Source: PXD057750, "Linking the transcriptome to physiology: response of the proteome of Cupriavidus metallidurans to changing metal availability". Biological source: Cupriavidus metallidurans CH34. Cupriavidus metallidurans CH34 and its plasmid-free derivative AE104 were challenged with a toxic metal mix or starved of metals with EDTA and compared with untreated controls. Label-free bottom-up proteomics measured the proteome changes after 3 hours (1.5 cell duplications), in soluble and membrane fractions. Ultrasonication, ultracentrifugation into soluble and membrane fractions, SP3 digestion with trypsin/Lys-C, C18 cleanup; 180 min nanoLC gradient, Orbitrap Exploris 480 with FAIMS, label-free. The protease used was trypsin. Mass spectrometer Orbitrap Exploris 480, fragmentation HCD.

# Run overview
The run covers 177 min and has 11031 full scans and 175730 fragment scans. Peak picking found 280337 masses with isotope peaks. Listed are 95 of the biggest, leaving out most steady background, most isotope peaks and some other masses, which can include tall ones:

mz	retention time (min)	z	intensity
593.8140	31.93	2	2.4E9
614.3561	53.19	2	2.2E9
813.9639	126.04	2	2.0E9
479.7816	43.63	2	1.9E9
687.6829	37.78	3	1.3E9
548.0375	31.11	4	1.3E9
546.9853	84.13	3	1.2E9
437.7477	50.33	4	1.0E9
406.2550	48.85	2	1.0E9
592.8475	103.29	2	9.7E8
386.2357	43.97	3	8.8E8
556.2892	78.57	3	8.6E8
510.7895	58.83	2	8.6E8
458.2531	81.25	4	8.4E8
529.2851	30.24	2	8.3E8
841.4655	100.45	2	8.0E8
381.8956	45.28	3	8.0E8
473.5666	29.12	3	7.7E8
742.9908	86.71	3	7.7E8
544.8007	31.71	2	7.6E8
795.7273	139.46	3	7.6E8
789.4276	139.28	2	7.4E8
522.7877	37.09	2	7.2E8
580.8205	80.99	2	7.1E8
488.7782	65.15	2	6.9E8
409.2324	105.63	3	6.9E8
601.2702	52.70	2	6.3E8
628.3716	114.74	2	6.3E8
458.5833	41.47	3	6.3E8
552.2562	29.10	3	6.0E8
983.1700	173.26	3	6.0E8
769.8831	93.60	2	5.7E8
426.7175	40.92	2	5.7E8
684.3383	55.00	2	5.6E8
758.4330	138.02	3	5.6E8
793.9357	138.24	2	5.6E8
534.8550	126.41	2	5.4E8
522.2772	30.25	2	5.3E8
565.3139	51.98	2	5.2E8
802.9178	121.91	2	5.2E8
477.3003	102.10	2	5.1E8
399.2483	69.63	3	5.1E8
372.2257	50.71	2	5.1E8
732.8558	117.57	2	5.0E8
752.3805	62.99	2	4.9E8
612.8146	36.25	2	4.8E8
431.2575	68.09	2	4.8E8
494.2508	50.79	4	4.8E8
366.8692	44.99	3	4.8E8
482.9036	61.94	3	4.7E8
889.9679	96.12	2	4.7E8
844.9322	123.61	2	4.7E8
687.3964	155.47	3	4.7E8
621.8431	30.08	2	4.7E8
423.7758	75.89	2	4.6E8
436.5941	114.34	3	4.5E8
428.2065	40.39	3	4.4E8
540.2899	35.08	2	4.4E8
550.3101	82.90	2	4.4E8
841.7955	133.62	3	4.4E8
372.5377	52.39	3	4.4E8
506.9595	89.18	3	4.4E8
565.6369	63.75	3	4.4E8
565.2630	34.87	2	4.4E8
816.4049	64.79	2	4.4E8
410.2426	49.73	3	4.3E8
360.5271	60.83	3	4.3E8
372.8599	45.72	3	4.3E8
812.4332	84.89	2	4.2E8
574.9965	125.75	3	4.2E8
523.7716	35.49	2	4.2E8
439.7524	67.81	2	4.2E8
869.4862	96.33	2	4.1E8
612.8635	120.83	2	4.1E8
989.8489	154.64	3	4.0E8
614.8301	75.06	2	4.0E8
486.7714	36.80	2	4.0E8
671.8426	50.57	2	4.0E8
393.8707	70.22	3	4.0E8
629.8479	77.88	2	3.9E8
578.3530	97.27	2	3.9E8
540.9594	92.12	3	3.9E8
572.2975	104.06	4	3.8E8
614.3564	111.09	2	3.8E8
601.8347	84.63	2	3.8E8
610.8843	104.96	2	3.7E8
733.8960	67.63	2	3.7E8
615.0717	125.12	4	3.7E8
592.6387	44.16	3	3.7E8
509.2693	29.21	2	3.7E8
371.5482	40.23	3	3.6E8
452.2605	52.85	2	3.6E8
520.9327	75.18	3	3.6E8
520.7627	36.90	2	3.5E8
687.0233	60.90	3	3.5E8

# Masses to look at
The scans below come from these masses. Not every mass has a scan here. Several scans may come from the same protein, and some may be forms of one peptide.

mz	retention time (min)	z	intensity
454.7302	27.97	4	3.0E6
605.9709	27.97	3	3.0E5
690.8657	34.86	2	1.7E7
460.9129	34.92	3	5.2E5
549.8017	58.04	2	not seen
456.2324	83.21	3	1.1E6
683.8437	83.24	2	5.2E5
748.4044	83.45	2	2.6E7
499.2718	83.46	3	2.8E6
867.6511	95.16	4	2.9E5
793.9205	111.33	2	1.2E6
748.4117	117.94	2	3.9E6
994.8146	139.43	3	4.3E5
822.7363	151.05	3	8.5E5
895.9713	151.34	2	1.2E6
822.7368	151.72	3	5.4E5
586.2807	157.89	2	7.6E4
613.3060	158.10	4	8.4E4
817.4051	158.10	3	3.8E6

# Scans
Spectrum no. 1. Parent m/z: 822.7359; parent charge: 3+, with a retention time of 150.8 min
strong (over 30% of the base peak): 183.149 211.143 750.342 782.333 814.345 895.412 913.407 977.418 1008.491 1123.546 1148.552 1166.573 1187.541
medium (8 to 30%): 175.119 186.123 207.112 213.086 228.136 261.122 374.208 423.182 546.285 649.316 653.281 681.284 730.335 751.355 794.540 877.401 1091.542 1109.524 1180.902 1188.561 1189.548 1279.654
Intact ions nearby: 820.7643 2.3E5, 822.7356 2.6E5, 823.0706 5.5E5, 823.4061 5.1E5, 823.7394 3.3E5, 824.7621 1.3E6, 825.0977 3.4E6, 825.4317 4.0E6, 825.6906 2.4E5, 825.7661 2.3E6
Likeliest peptide: DADELHTLLTGLPLYPYM[+15.9949]EMK (50%); alternatively DADELHTLLTGLPLYPYMEM[+15.9949]K (40%)
The peaks do not settle the modification site.
Fragment assignments (top candidate):
- 183.149: LP-CO internal
- 211.143: LP internal
- 261.122: y2-NH3+
- 374.208: PLY internal
- 681.284: b6+
- 782.333: b7+
- 814.345: y6+
- 877.401: b8-H2O+
- 895.412: b8+
- 913.407: y7-CH4SO+
- 977.418: y7+
- 1008.491: b9+
- 1091.542: b10-H2O+
- 1123.546: y9-CH4SO+
- 1148.552: b11-H2O+
- 1166.573: b11+
- 1187.541: y9+
- 1279.654: b12+

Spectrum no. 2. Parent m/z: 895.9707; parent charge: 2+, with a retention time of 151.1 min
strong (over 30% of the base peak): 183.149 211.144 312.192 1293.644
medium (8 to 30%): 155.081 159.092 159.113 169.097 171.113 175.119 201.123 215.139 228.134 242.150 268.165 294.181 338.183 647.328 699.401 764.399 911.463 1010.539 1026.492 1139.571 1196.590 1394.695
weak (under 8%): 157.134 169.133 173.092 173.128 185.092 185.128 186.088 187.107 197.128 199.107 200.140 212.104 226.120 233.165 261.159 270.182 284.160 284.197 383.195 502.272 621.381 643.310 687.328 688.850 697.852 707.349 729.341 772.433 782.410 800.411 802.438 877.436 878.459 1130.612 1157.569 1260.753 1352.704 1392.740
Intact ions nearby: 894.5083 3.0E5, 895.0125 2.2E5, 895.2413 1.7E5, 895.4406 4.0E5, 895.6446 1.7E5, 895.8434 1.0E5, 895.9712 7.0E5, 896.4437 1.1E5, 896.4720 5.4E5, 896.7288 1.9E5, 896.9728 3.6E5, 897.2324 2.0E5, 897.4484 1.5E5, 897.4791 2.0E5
Likeliest peptide: SVPLTPGIDFFAELER (99%)
Fragment assignments:
- 159.113: a2+
- 169.097: b2-H2O+
- 175.119: y1+
- 187.107: b2+
- 268.165: PGI internal
- 284.160: b3+
- 294.181: PLT-H2O internal
- 312.192: PLT internal
- 383.195: PGID internal
- 647.328: y11++
- 688.850: y12-H2O++
- 697.852: y12++
- 764.399: y6+
- 911.463: y7+
- 1026.492: y8+
- 1139.571: y9+
- 1196.590: y10+
- 1293.644: y11+
- 1394.695: y12+

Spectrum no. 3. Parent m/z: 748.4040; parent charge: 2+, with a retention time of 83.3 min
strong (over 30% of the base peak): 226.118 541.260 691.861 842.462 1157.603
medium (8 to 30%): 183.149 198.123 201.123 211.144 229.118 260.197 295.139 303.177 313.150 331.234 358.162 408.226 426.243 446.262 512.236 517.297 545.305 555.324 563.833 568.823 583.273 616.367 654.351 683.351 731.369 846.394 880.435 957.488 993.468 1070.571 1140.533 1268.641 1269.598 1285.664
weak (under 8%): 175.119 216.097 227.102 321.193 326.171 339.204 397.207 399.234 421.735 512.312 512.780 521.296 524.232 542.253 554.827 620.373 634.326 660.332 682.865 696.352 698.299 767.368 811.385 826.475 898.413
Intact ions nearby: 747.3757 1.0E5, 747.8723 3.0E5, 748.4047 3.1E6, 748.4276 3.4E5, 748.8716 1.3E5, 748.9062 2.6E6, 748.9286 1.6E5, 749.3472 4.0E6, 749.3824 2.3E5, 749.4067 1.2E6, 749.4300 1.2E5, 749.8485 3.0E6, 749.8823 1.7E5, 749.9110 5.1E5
Likeliest peptide: IPQSLDPEVADAIK (99%)
Fragment assignments:
- 183.149: a2+
- 198.123: PQ-CO internal
- 201.123: SL internal
- 211.144: b2+
- 216.097: QS internal
- 226.118: PQ internal
- 227.102: PE internal
- 260.197: y2+
- 295.139: PQS-H2O internal
- 313.150: PQS internal
- 321.193: b3-H2O+
- 326.171: LDP internal
- 331.234: y3+
- 339.204: b3+
- 397.207: PEVA internal
- 408.226: b4-H2O+
- 421.735: y8++
- 446.262: y4+
- 512.236: PEVAD internal
- 517.297: y5+
- 541.260: PQSLD internal
- 583.273: PEVADA internal
- 616.367: y6+
- 634.326: y12-H2O++
- 654.351: b6+
- 682.865: y13-H2O++
- 683.351: y13-NH3++
- 691.861: y13++
- 842.462: y8+
- 880.435: b8+
- 957.488: y9+
- 1070.571: y10+
- 1157.603: y11+
- 1268.641: y12-NH3+
- 1285.664: y12+
Probably co-isolated: VEEFFDADIEQR, charge 2, m/z 749.35; its peaks: y1+ 175.119, b2+ 229.118, y2+ 303.177, b3+ 358.162, y4+ 545.305, y5+ 660.332, y6+ 731.369, y7+ 846.394, y8+ 993.468, y9+ 1140.533

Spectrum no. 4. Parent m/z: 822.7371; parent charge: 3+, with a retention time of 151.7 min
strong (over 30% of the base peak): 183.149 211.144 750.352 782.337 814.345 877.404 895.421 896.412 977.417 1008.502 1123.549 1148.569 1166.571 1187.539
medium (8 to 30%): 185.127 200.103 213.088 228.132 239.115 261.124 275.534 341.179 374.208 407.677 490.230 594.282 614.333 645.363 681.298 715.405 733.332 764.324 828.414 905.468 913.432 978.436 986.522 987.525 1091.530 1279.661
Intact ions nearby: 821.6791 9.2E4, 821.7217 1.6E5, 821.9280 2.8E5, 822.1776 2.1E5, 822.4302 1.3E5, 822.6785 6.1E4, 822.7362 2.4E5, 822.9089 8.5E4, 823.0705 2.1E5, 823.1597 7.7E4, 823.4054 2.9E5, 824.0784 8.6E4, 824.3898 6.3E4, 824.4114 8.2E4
Likeliest peptide: DADELHTLLTGLPLYPYM[+15.9949]EMK (50%); alternatively DADELHTLLTGLPLYPYMEM[+15.9949]K (35%)
The peaks do not settle the modification site.
Fragment assignments (top candidate):
- 183.149: LP-CO internal
- 211.144: LP internal
- 239.115: HT internal
- 261.124: y2-NH3+
- 374.208: PLY internal
- 407.677: y6++
- 594.282: y9++
- 750.352: y6-CH4SO+
- 764.324: b7-H2O+
- 782.337: b7+
- 814.345: y6+
- 877.404: b8-H2O+
- 895.421: b8+
- 977.417: y7+
- 1008.502: b9+
- 1091.530: b10-H2O+
- 1123.549: y9-CH4SO+
- 1148.569: b11-H2O+
- 1166.571: b11+
- 1187.539: y9+
- 1279.661: b12+

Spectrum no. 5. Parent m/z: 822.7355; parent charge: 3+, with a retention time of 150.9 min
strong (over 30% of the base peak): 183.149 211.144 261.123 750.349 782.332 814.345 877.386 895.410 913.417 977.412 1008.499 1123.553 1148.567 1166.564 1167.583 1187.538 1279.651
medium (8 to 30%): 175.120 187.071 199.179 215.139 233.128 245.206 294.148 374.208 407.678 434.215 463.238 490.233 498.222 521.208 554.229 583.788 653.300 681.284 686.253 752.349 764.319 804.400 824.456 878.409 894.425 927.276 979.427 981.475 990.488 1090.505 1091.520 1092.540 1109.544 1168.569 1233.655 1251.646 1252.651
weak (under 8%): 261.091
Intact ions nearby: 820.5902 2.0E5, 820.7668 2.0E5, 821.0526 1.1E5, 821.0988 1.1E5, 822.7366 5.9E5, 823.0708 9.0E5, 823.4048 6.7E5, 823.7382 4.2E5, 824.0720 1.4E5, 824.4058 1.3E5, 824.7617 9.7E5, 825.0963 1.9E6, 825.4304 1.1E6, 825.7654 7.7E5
Likeliest peptide: DADELHTLLTGLPLYPYMEM[+15.9949]K (95%)
Fragment assignments:
- 183.149: LP-CO internal
- 187.071: b2+
- 211.144: LP internal
- 215.139: TL internal
- 233.128: YP-CO internal
- 261.091: ME internal
- 261.123: YP internal
- 294.148: y2+
- 374.208: PLY internal
- 407.678: y6++
- 490.233: y4-CH4SO+
- 521.208: PYME internal
- 554.229: y4+
- 583.788: b11++
- 653.300: y5-CH4SO+
- 681.284: b6+
- 750.349: y6-CH4SO+
- 764.319: b7-H2O+
- 782.332: b7+
- 814.345: y6+
- 895.410: b8+
- 913.417: y7-CH4SO+
- 977.412: y7+
- 990.488: b9-H2O+
- 1008.499: b9+
- 1109.544: b10+
- 1123.553: y9-CH4SO+
- 1148.567: b11-H2O+
- 1166.564: b11+
- 1167.583: y20-NH3++
- 1187.538: y9+
- 1279.651: b12+

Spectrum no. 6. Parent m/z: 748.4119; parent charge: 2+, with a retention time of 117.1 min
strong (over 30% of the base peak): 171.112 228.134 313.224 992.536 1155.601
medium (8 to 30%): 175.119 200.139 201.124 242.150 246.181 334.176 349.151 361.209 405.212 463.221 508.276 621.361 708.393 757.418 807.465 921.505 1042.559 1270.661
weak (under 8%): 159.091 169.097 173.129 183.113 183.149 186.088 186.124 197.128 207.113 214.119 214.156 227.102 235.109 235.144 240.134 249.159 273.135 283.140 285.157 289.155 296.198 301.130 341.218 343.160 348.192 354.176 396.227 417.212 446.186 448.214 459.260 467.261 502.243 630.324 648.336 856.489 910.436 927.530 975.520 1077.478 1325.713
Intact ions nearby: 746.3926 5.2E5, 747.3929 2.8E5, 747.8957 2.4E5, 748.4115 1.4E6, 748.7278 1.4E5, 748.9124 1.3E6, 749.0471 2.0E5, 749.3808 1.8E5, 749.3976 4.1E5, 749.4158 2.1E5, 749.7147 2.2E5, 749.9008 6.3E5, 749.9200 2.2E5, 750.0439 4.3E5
Likeliest peptide: VAGLYANVSIFDVK (99%)
Fragment assignments:
- 171.112: b2+
- 173.129: SI-CO internal
- 183.113: SI-H2O internal
- 186.088: AN internal
- 186.124: NV-CO internal
- 200.139: a3+
- 201.124: SI internal
- 207.113: YA-CO internal
- 214.119: NV internal
- 228.134: b3+
- 235.109: YA internal
- 242.150: AGL internal
- 246.181: y2+
- 285.157: ANV internal
- 313.224: a4+
- 334.176: GLY internal
- 341.218: b4+
- 348.192: LYA internal
- 349.151: YAN internal
- 361.209: y3+
- 405.212: AGLY internal
- 463.221: SIFD internal
- 508.276: y4+
- 621.361: y5+
- 708.393: y6+
- 807.465: y7+
- 921.505: y8+
- 975.520: y9-NH3+
- 992.536: y9+
- 1155.601: y10+
- 1325.713: y12+
Probably co-isolated: NIDLDAVEAAITPR, charge 2, m/z 749.40; its peaks: y1+ 175.119, b3+ 343.160, y7+ 757.418, y8+ 856.489, y9+ 927.530, y10+ 1042.559, y12+ 1270.661

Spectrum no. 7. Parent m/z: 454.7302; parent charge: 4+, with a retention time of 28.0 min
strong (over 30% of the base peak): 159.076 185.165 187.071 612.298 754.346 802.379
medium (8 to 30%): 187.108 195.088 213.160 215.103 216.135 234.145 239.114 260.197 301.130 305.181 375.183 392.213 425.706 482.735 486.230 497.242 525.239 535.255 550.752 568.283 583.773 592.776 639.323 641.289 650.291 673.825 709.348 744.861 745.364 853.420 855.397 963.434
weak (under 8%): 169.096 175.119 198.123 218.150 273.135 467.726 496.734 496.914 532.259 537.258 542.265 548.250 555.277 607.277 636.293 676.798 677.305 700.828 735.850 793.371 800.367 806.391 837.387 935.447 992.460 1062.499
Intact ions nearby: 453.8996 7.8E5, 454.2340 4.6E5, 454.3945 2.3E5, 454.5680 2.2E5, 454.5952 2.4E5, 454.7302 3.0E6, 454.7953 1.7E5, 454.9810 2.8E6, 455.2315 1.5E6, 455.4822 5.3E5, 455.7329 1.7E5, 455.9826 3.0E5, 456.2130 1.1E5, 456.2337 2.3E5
Likeliest peptide: LVDAAQRPDTHGYSASK (99%)
Fragment assignments:
- 159.076: SA internal
- 185.165: a2+
- 187.071: DA internal
- 187.108: VD-CO internal
- 195.088: HG internal
- 213.160: b2+
- 215.103: VD internal
- 216.135: y2-H2O+
- 234.145: y2+
- 239.114: TH internal
- 305.181: y3+
- 375.183: y7++
- 392.213: y4+
- 425.706: y8++
- 496.914: y14+++
- 535.255: y15+++
- 555.277: y5+
- 568.283: y16+++
- 612.298: y6+
- 673.825: y12++
- 700.828: y13-NH3++
- 709.348: y13++
- 735.850: y14-H2O++
- 744.861: y14++
- 745.364: y14++ iso1
- 793.371: y15-H2O++
- 802.379: y15++
- 1062.499: y10+

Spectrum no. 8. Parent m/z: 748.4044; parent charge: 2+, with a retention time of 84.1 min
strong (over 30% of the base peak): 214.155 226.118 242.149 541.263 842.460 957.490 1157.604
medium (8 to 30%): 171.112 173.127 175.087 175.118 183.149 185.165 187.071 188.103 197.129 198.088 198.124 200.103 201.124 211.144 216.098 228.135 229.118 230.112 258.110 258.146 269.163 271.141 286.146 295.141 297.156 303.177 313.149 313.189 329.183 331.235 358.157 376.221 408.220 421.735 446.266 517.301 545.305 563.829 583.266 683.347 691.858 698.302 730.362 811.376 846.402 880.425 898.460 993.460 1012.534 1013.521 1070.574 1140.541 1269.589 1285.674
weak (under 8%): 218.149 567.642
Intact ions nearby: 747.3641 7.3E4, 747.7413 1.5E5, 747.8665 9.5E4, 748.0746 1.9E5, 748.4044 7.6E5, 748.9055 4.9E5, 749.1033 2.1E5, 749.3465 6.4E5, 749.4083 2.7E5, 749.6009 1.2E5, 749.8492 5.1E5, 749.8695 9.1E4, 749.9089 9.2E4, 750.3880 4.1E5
The same precursor as scan 3. The peaks in common include that scan's y5+, y8+, y8++, y9+, y10+, y11+, y12+ and y13++.
Likeliest peptide: IPQSLDPEVADAIK (99%)
Fragment assignments:
- 183.149: a2+
- 211.144: b2+
- 258.110: ADA internal
- 295.141: PQS-H2O internal
- 313.149: PQS internal
- 329.183: QSL internal
- 331.235: y3+
- 408.220: b4-H2O+
- 421.735: y8++
- 446.266: y4+
- 517.301: y5+
- 541.263: PQSLD internal
- 683.347: y13-NH3++
- 691.858: y13++
- 842.460: y8+
- 957.490: y9+
- 1070.574: y10+
- 1157.604: y11+
- 1285.674: y12+

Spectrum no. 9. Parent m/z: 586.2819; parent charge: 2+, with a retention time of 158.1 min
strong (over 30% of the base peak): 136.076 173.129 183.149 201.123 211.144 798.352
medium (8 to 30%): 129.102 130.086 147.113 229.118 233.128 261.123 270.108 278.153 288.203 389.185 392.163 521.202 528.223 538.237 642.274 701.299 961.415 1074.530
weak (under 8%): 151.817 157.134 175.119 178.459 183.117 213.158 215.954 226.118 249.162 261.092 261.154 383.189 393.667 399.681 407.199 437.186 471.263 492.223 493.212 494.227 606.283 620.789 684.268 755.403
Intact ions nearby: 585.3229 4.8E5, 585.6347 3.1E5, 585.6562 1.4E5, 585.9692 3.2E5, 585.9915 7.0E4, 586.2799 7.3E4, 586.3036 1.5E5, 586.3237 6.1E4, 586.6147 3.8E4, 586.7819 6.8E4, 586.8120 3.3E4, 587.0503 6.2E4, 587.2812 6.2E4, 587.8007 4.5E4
Likeliest peptide: PLYPYMEMK (99%)
Fragment assignments:
- 129.102: y1-H2O+
- 130.086: y1-NH3+
- 136.076: imm. Y
- 147.113: y1+
- 183.149: a2+
- 211.144: b2+
- 261.092: ME internal
- 261.123: y2-NH3+
- 278.153: y2+
- 389.185: y3-H2O+
- 392.163: PYM internal
- 399.681: y6++
- 407.199: y3+
- 471.263: b4+
- 538.237: y4+
- 684.268: y5-NH3+
- 701.299: y5+
- 798.352: y6+
- 961.415: y7+

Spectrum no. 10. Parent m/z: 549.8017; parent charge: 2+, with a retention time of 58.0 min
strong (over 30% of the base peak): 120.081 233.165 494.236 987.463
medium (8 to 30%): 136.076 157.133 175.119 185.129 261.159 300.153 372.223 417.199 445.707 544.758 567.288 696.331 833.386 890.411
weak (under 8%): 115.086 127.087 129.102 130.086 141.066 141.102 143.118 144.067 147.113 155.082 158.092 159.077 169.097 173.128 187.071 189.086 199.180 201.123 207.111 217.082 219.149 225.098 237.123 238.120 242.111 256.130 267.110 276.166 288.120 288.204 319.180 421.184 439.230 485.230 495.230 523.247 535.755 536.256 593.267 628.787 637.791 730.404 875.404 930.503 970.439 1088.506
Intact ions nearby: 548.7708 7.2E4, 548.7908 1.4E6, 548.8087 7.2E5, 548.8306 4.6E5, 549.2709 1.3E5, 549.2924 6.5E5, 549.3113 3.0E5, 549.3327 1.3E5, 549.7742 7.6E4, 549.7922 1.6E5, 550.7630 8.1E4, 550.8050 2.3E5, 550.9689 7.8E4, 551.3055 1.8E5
Likeliest peptide: APSIMQVPGAK (90%)
Fragment assignments:
- 129.102: y1-H2O+
- 130.086: y1-NH3+
- 141.102: a2+
- 147.113: y1+
- 169.097: b2+
- 201.123: y2-NH3+
- 238.120: b3-H2O+
- 256.130: b3+
- 372.223: y4+
- 730.404: y7+
- 930.503: y9+
Probably co-isolated: FIIADTPGHEQYTR, charge 3, m/z 549.94; its peaks: y1+ 175.119, b2+ 261.159, y2+ 276.166, y3+ 439.230, y4+ 567.288, y5+ 696.331, y6+ 833.386, y7+ 890.411, y8+ 987.463, y9+ 1088.506

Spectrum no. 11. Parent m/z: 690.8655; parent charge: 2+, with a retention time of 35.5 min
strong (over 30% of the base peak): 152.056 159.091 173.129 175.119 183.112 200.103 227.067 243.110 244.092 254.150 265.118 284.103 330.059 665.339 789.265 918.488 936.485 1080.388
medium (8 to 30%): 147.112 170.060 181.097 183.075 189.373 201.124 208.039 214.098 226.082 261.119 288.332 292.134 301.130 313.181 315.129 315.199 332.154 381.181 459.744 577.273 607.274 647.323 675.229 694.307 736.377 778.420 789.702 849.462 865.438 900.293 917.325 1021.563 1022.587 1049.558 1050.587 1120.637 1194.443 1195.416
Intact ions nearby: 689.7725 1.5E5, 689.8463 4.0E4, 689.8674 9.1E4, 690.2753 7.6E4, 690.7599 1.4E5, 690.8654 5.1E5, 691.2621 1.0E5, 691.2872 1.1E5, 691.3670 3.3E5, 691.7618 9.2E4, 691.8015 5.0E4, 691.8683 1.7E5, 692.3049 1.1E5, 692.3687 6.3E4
Likeliest peptide: VTALAQHGSAIAQN (90%)
Fragment assignments:
- 173.129: a2+
- 183.112: b2-H2O+
- 201.124: b2+
- 243.110: y2-H2O+
- 244.092: y2-NH3+
- 254.150: b3-H2O+
- 261.119: y2+
- 315.129: y3-NH3+
- 332.154: y3+
- 459.744: b10-H2O++
- 778.420: b8+
- 865.438: b9+
- 918.488: b10-H2O+
- 936.485: b10+
- 1049.558: b11+

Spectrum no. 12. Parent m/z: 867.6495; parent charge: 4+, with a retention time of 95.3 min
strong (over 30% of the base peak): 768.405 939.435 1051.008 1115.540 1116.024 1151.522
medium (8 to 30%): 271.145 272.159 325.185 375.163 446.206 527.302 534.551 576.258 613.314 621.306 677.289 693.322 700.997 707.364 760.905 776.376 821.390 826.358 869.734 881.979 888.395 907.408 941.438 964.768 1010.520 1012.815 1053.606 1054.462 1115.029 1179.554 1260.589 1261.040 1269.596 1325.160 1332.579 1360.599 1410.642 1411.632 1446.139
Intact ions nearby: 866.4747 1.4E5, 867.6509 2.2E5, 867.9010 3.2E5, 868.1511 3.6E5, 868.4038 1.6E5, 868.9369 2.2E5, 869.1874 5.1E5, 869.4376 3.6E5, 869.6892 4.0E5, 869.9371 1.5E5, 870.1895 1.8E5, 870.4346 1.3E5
Likeliest peptide: AYASALATGGSC[+57.0215]EGAPGLRPEYHPDYYGAYFR (90%)
Fragment assignments:
- 272.159: SAL internal
- 375.163: b4-H2O+
- 446.206: b5-H2O+
- 576.258: y9++
- 613.314: y5+
- 700.997: y17+++
- 776.376: y6+
- 939.435: y7+
- 1051.008: y17++
- 1054.462: y8+
- 1115.029: y19++
- 1115.540: y19++ iso1
- 1151.522: y9+
- 1179.554: y20++
- 1410.642: y25++
- 1446.139: y26++

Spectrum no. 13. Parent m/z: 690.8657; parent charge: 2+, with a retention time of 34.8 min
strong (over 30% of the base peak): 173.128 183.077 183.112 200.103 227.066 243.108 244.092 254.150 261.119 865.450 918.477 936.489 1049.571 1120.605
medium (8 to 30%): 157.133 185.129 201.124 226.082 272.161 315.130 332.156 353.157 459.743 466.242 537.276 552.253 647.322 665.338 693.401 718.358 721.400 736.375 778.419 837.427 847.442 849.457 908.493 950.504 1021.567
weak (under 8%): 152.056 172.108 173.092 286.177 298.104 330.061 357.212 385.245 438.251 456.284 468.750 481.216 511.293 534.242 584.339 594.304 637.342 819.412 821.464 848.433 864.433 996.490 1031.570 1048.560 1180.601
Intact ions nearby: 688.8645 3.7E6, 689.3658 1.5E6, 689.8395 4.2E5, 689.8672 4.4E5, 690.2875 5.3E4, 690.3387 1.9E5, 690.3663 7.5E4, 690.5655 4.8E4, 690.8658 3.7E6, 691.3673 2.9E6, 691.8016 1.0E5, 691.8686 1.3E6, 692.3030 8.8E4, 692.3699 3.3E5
Same precursor as scan 11. The peaks in common include that scan's b2+, b8+, b9+, b10+, b11+, y2+ and y3+.
Likeliest peptide: VTALAQHGSAIAQN (99%)
Fragment assignments:
- 157.133: AL-CO internal
- 172.108: AQ-CO internal
- 173.092: TA internal
- 173.128: a2+
- 183.112: b2-H2O+
- 185.129: AL internal
- 200.103: AQ internal
- 201.124: b2+
- 243.108: y2-H2O+
- 244.092: y2-NH3+
- 254.150: b3-H2O+
- 261.119: y2+
- 272.161: b3+
- 286.177: TAL internal
- 315.130: y3-NH3+
- 332.156: y3+
- 353.157: HGSA internal
- 357.212: TALA internal
- 385.245: b4+
- 456.284: b5+
- 459.743: b10-H2O++
- 468.750: b10++
- 584.339: b6+
- 693.401: a7+
- 721.400: b7+
- 778.419: b8+
- 847.442: b9-H2O+
- 848.433: b9-NH3+
- 865.450: b9+
- 908.493: a10+
- 918.477: b10-H2O+
- 936.489: b10+
- 996.490: y10+
- 1031.570: b11-H2O+
- 1049.571: b11+
- 1120.605: b12+
- 1180.601: y12+

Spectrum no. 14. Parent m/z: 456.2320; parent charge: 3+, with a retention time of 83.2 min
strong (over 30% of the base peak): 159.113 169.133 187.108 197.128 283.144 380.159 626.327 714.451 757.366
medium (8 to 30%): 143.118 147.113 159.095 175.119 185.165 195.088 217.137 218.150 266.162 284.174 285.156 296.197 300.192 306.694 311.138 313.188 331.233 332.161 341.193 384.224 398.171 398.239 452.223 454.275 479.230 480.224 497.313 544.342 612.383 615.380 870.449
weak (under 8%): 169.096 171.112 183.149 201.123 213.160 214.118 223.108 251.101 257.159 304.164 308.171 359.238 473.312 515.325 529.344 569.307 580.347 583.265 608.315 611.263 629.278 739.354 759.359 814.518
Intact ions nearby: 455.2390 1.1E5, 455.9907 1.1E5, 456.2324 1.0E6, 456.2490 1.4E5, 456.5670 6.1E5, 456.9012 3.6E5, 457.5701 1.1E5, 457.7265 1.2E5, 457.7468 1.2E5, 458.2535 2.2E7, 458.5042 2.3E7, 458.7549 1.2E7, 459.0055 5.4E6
Likeliest peptide: FYSVIMGDLGHK (99%)
Fragment assignments:
- 147.113: y1+
- 266.162: y2-H2O+
- 283.144: a2+
- 284.174: y2+
- 285.156: y5++
- 300.192: SVI internal
- 308.171: LGH internal
- 311.138: b2+
- 341.193: y3+
- 380.159: b3-H2O+
- 398.171: b3+
- 454.275: y4+
- 479.230: b4-H2O+
- 569.307: y5+
- 608.315: y6-H2O+
- 626.327: y6+
- 739.354: y7-H2O+
- 757.366: y7+
- 870.449: y8+

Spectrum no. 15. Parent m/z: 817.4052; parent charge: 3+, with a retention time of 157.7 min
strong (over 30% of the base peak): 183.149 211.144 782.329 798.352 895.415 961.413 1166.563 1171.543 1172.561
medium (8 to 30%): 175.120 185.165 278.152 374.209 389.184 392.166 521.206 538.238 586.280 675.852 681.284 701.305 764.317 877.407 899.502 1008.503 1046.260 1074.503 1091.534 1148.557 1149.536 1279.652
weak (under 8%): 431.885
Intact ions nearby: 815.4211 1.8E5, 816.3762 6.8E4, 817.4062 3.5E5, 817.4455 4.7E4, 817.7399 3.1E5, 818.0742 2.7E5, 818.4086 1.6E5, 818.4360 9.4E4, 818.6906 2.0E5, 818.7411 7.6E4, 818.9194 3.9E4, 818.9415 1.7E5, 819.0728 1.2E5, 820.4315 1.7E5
Compared with scan 5, the neutral mass is about 15.99 Da lighter. Recurring here: that scan's b6+, b7+, b8+, b9+, b11+ and b12+. Shifted by that mass: scan 5's y2+ to 278.152, y4+ to 538.238, y6+ to 798.352, y7+ to 961.413, y9+ to 1171.543.
Likeliest peptide: DADELHTLLTGLPLYPYMEMK (99%)
Fragment assignments:
- 183.149: LP-CO internal
- 211.144: LP internal
- 278.152: y2+
- 374.209: PLY internal
- 389.184: y3-H2O+
- 392.166: PYM internal
- 521.206: y4-NH3+
- 538.238: y4+
- 586.280: y9++
- 681.284: b6+
- 701.305: y5+
- 764.317: b7-H2O+
- 782.329: b7+
- 798.352: y6+
- 877.407: b8-H2O+
- 895.415: b8+
- 961.413: y7+
- 1008.503: b9+
- 1074.503: y8+
- 1091.534: b10-H2O+
- 1148.557: b11-H2O+
- 1166.563: b11+
- 1171.543: y9+
- 1279.652: b12+

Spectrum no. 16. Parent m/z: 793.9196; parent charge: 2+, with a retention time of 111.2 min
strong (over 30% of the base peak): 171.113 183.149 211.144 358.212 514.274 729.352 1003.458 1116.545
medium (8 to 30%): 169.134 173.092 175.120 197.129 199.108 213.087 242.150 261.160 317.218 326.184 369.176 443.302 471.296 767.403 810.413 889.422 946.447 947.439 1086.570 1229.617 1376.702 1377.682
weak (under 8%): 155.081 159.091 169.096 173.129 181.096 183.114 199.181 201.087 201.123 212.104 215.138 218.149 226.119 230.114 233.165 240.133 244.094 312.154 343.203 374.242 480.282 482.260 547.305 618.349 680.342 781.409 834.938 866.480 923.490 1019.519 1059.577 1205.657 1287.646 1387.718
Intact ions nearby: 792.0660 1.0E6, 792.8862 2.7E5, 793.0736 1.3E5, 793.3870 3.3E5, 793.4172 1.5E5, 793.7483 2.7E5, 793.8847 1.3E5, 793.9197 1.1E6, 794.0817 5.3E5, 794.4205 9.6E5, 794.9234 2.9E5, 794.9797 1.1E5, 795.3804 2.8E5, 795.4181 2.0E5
Likeliest peptide: PLFLIGGPYDGNPAR (99%)
Fragment assignments:
- 155.081: GP internal
- 169.096: PA internal
- 171.113: IG internal
- 175.120: y1+
- 183.149: a2+
- 211.144: b2+
- 212.104: NP internal
- 233.165: LF-CO internal
- 261.160: LF internal
- 326.184: y3-NH3+
- 343.203: y3+
- 358.212: b3+
- 374.242: LFL internal
- 443.302: a4+
- 471.296: b4+
- 514.274: y5+
- 680.342: y13-NH3++
- 889.422: y8+
- 946.447: y9+
- 1003.458: y10+
- 1116.545: y11+
- 1229.617: y12+
- 1376.702: y13+

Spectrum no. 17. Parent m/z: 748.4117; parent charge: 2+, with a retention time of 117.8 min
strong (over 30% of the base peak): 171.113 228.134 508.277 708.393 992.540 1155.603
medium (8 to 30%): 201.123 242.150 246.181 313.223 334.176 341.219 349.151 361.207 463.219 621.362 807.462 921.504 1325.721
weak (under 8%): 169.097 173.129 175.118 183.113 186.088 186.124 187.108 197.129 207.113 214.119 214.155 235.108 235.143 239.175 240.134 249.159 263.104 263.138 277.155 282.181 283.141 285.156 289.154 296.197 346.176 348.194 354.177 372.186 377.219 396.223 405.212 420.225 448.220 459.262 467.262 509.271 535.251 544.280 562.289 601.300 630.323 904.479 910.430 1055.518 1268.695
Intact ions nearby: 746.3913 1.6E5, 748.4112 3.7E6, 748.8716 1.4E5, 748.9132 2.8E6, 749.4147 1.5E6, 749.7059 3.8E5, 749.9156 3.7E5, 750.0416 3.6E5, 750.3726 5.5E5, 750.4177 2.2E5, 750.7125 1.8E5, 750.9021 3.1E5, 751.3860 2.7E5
The same precursor as scan 6. Shared peaks include scan 6's y4+, y5+, y6+, y7+, y8+, y9+, y10+ and y12+.
Likeliest peptide: VAGLYANVSIFDVK (99%)
Fragment assignments:
- 169.097: VS-H2O internal
- 171.113: b2+
- 173.129: SI-CO internal
- 183.113: SI-H2O internal
- 186.088: AN internal
- 186.124: NV-CO internal
- 187.108: VS internal
- 201.123: SI internal
- 207.113: YA-CO internal
- 214.119: NV internal
- 228.134: b3+
- 235.108: YA internal
- 242.150: AGL internal
- 246.181: y2+
- 249.159: LY-CO internal
- 263.104: FD internal
- 277.155: LY internal
- 285.156: ANV internal
- 313.223: a4+
- 334.176: GLY internal
- 341.219: b4+
- 348.194: LYA internal
- 349.151: YAN internal
- 361.207: y3+
- 372.186: ANVS internal
- 405.212: AGLY internal
- 448.220: YANV internal
- 463.219: SIFD internal
- 508.277: y4+
- 621.362: y5+
- 708.393: y6+
- 807.462: y7+
- 904.479: y8-NH3+
- 921.504: y8+
- 992.540: y9+
- 1155.603: y10+
- 1268.695: y11+
- 1325.721: y12+

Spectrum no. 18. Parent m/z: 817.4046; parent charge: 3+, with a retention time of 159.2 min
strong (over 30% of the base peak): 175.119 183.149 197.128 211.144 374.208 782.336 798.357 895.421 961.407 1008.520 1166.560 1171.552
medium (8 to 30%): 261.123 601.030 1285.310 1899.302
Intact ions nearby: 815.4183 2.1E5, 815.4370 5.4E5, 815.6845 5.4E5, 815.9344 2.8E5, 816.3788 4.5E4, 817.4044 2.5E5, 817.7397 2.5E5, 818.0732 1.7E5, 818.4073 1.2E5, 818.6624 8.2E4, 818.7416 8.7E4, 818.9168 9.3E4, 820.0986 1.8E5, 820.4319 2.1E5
The same precursor as scan 15, but 2 min later. The peaks in common include that scan's b7+, b8+, b9+, b11+, y6+, y7+ and y9+.
Likeliest peptide: DADELHTLLTGLPLYPYMEMK (90%)
Fragment assignments:
- 183.149: LP-CO internal
- 211.144: LP internal
- 261.123: y2-NH3+
- 374.208: PLY internal
- 782.336: b7+
- 798.357: y6+
- 895.421: b8+
- 961.407: y7+
- 1008.520: b9+
- 1166.560: b11+
- 1171.552: y9+

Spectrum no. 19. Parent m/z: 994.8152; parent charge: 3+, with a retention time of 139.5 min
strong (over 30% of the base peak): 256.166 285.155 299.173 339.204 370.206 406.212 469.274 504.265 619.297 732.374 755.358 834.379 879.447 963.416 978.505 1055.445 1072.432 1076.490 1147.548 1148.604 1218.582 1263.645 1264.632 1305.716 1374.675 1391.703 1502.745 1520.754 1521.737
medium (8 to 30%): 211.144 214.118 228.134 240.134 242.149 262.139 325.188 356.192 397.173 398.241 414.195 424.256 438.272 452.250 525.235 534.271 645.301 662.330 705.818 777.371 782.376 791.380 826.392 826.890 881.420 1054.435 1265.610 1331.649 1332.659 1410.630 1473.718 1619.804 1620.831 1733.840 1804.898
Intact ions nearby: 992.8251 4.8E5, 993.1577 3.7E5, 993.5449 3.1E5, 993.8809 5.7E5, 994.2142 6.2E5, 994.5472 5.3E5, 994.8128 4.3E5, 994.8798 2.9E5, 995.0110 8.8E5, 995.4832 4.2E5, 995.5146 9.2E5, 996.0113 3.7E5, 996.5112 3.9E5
Likeliest peptide: SYHDYGTFTPLQVAAIAALEGDQQC[+57.0215]VK (99%)
Fragment assignments:
- 242.149: VAA internal
- 256.166: AAI internal
- 299.173: QVA internal
- 339.204: PLQ internal
- 370.206: QVAA internal
- 406.212: y3+
- 438.272: PLQV internal
- 534.271: y4+
- 645.301: y5-NH3+
- 662.330: y5+
- 705.818: b12++
- 755.358: b13++
- 777.371: y6+
- 826.392: b15++
- 826.890: b15++ iso1
- 834.379: y7+
- 963.416: y8+
- 1054.435: b9-H2O+
- 1055.445: b9-H2O+ iso1
- 1072.432: b9+
- 1076.490: y9+
- 1147.548: y10+
- 1218.582: y11+
- 1331.649: y12+
- 1332.659: y12+ iso1
- 1410.630: b12+
- 1473.718: y14+

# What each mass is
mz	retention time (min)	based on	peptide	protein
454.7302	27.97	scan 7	LVDAAQRPDTHGYSASK	Aminotransferase, PLP-dependent (Q1LFK8)
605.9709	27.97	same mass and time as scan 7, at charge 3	LVDAAQRPDTHGYSASK	Aminotransferase, PLP-dependent (Q1LFK8)
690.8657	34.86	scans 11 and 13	VTALAQHGSAIAQN	catC2
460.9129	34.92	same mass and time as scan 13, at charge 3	VTALAQHGSAIAQN	catC2
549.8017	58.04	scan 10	APSIMQVPGAK	Aminotransferase, PLP-dependent (Q1LFK8)
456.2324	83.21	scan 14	FYSVIMGDLGHK	VOC domain-containing protein (Q1LEC5)
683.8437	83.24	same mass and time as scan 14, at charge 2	FYSVIMGDLGHK	VOC domain-containing protein (Q1LEC5)
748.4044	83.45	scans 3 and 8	IPQSLDPEVADAIK	catC2
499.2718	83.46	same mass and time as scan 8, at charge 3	IPQSLDPEVADAIK	catC2
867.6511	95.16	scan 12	AYASALATGGSC[+57.0215]EGAPGLRPEYHPDYYGAYFR	VOC domain-containing protein (Q1LEC5)
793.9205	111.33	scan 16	PLFLIGGPYDGNPAR	VOC domain-containing protein (Q1LEC5)
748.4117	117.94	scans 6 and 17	VAGLYANVSIFDVK	catC2
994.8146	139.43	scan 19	SYHDYGTFTPLQVAAIAALEGDQQC[+57.0215]VK	Aminotransferase, PLP-dependent (Q1LFK8)
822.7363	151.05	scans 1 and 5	DADELHTLLTGLPLYPYMEM[+15.9949]K	catC2
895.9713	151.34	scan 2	SVPLTPGIDFFAELER	Aminotransferase, PLP-dependent (Q1LFK8)
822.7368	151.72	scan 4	DADELHTLLTGLPLYPYM[+15.9949]EMK (site uncertain)	catC2
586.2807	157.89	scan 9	PLYPYMEMK	catC2
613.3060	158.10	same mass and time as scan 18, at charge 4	DADELHTLLTGLPLYPYMEMK	catC2
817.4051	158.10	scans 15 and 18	DADELHTLLTGLPLYPYMEMK	catC2

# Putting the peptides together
- Scans 1, 3, 4, 5, 6, 8, 9, 11, 13, 15, 17 and 18: 5 peptides of Muconolactone Delta-isomerase (catC2, Q1LE87). These scans cover residues 11-24 and 46-94 of its 94 residues.
- Scans 2, 7, 10 and 19: 4 peptides of Aminotransferase, PLP-dependent (Rmet_4201, Q1LFK8). These scans cover residues 58-74, 148-163, 223-233 and 271-297 of its 405 residues.
- Scans 12, 14 and 16: 3 peptides of VOC domain-containing protein (Rmet_4639, Q1LEC5). These scans cover residues 18-29, 50-64 and 84-115 of its 132 residues.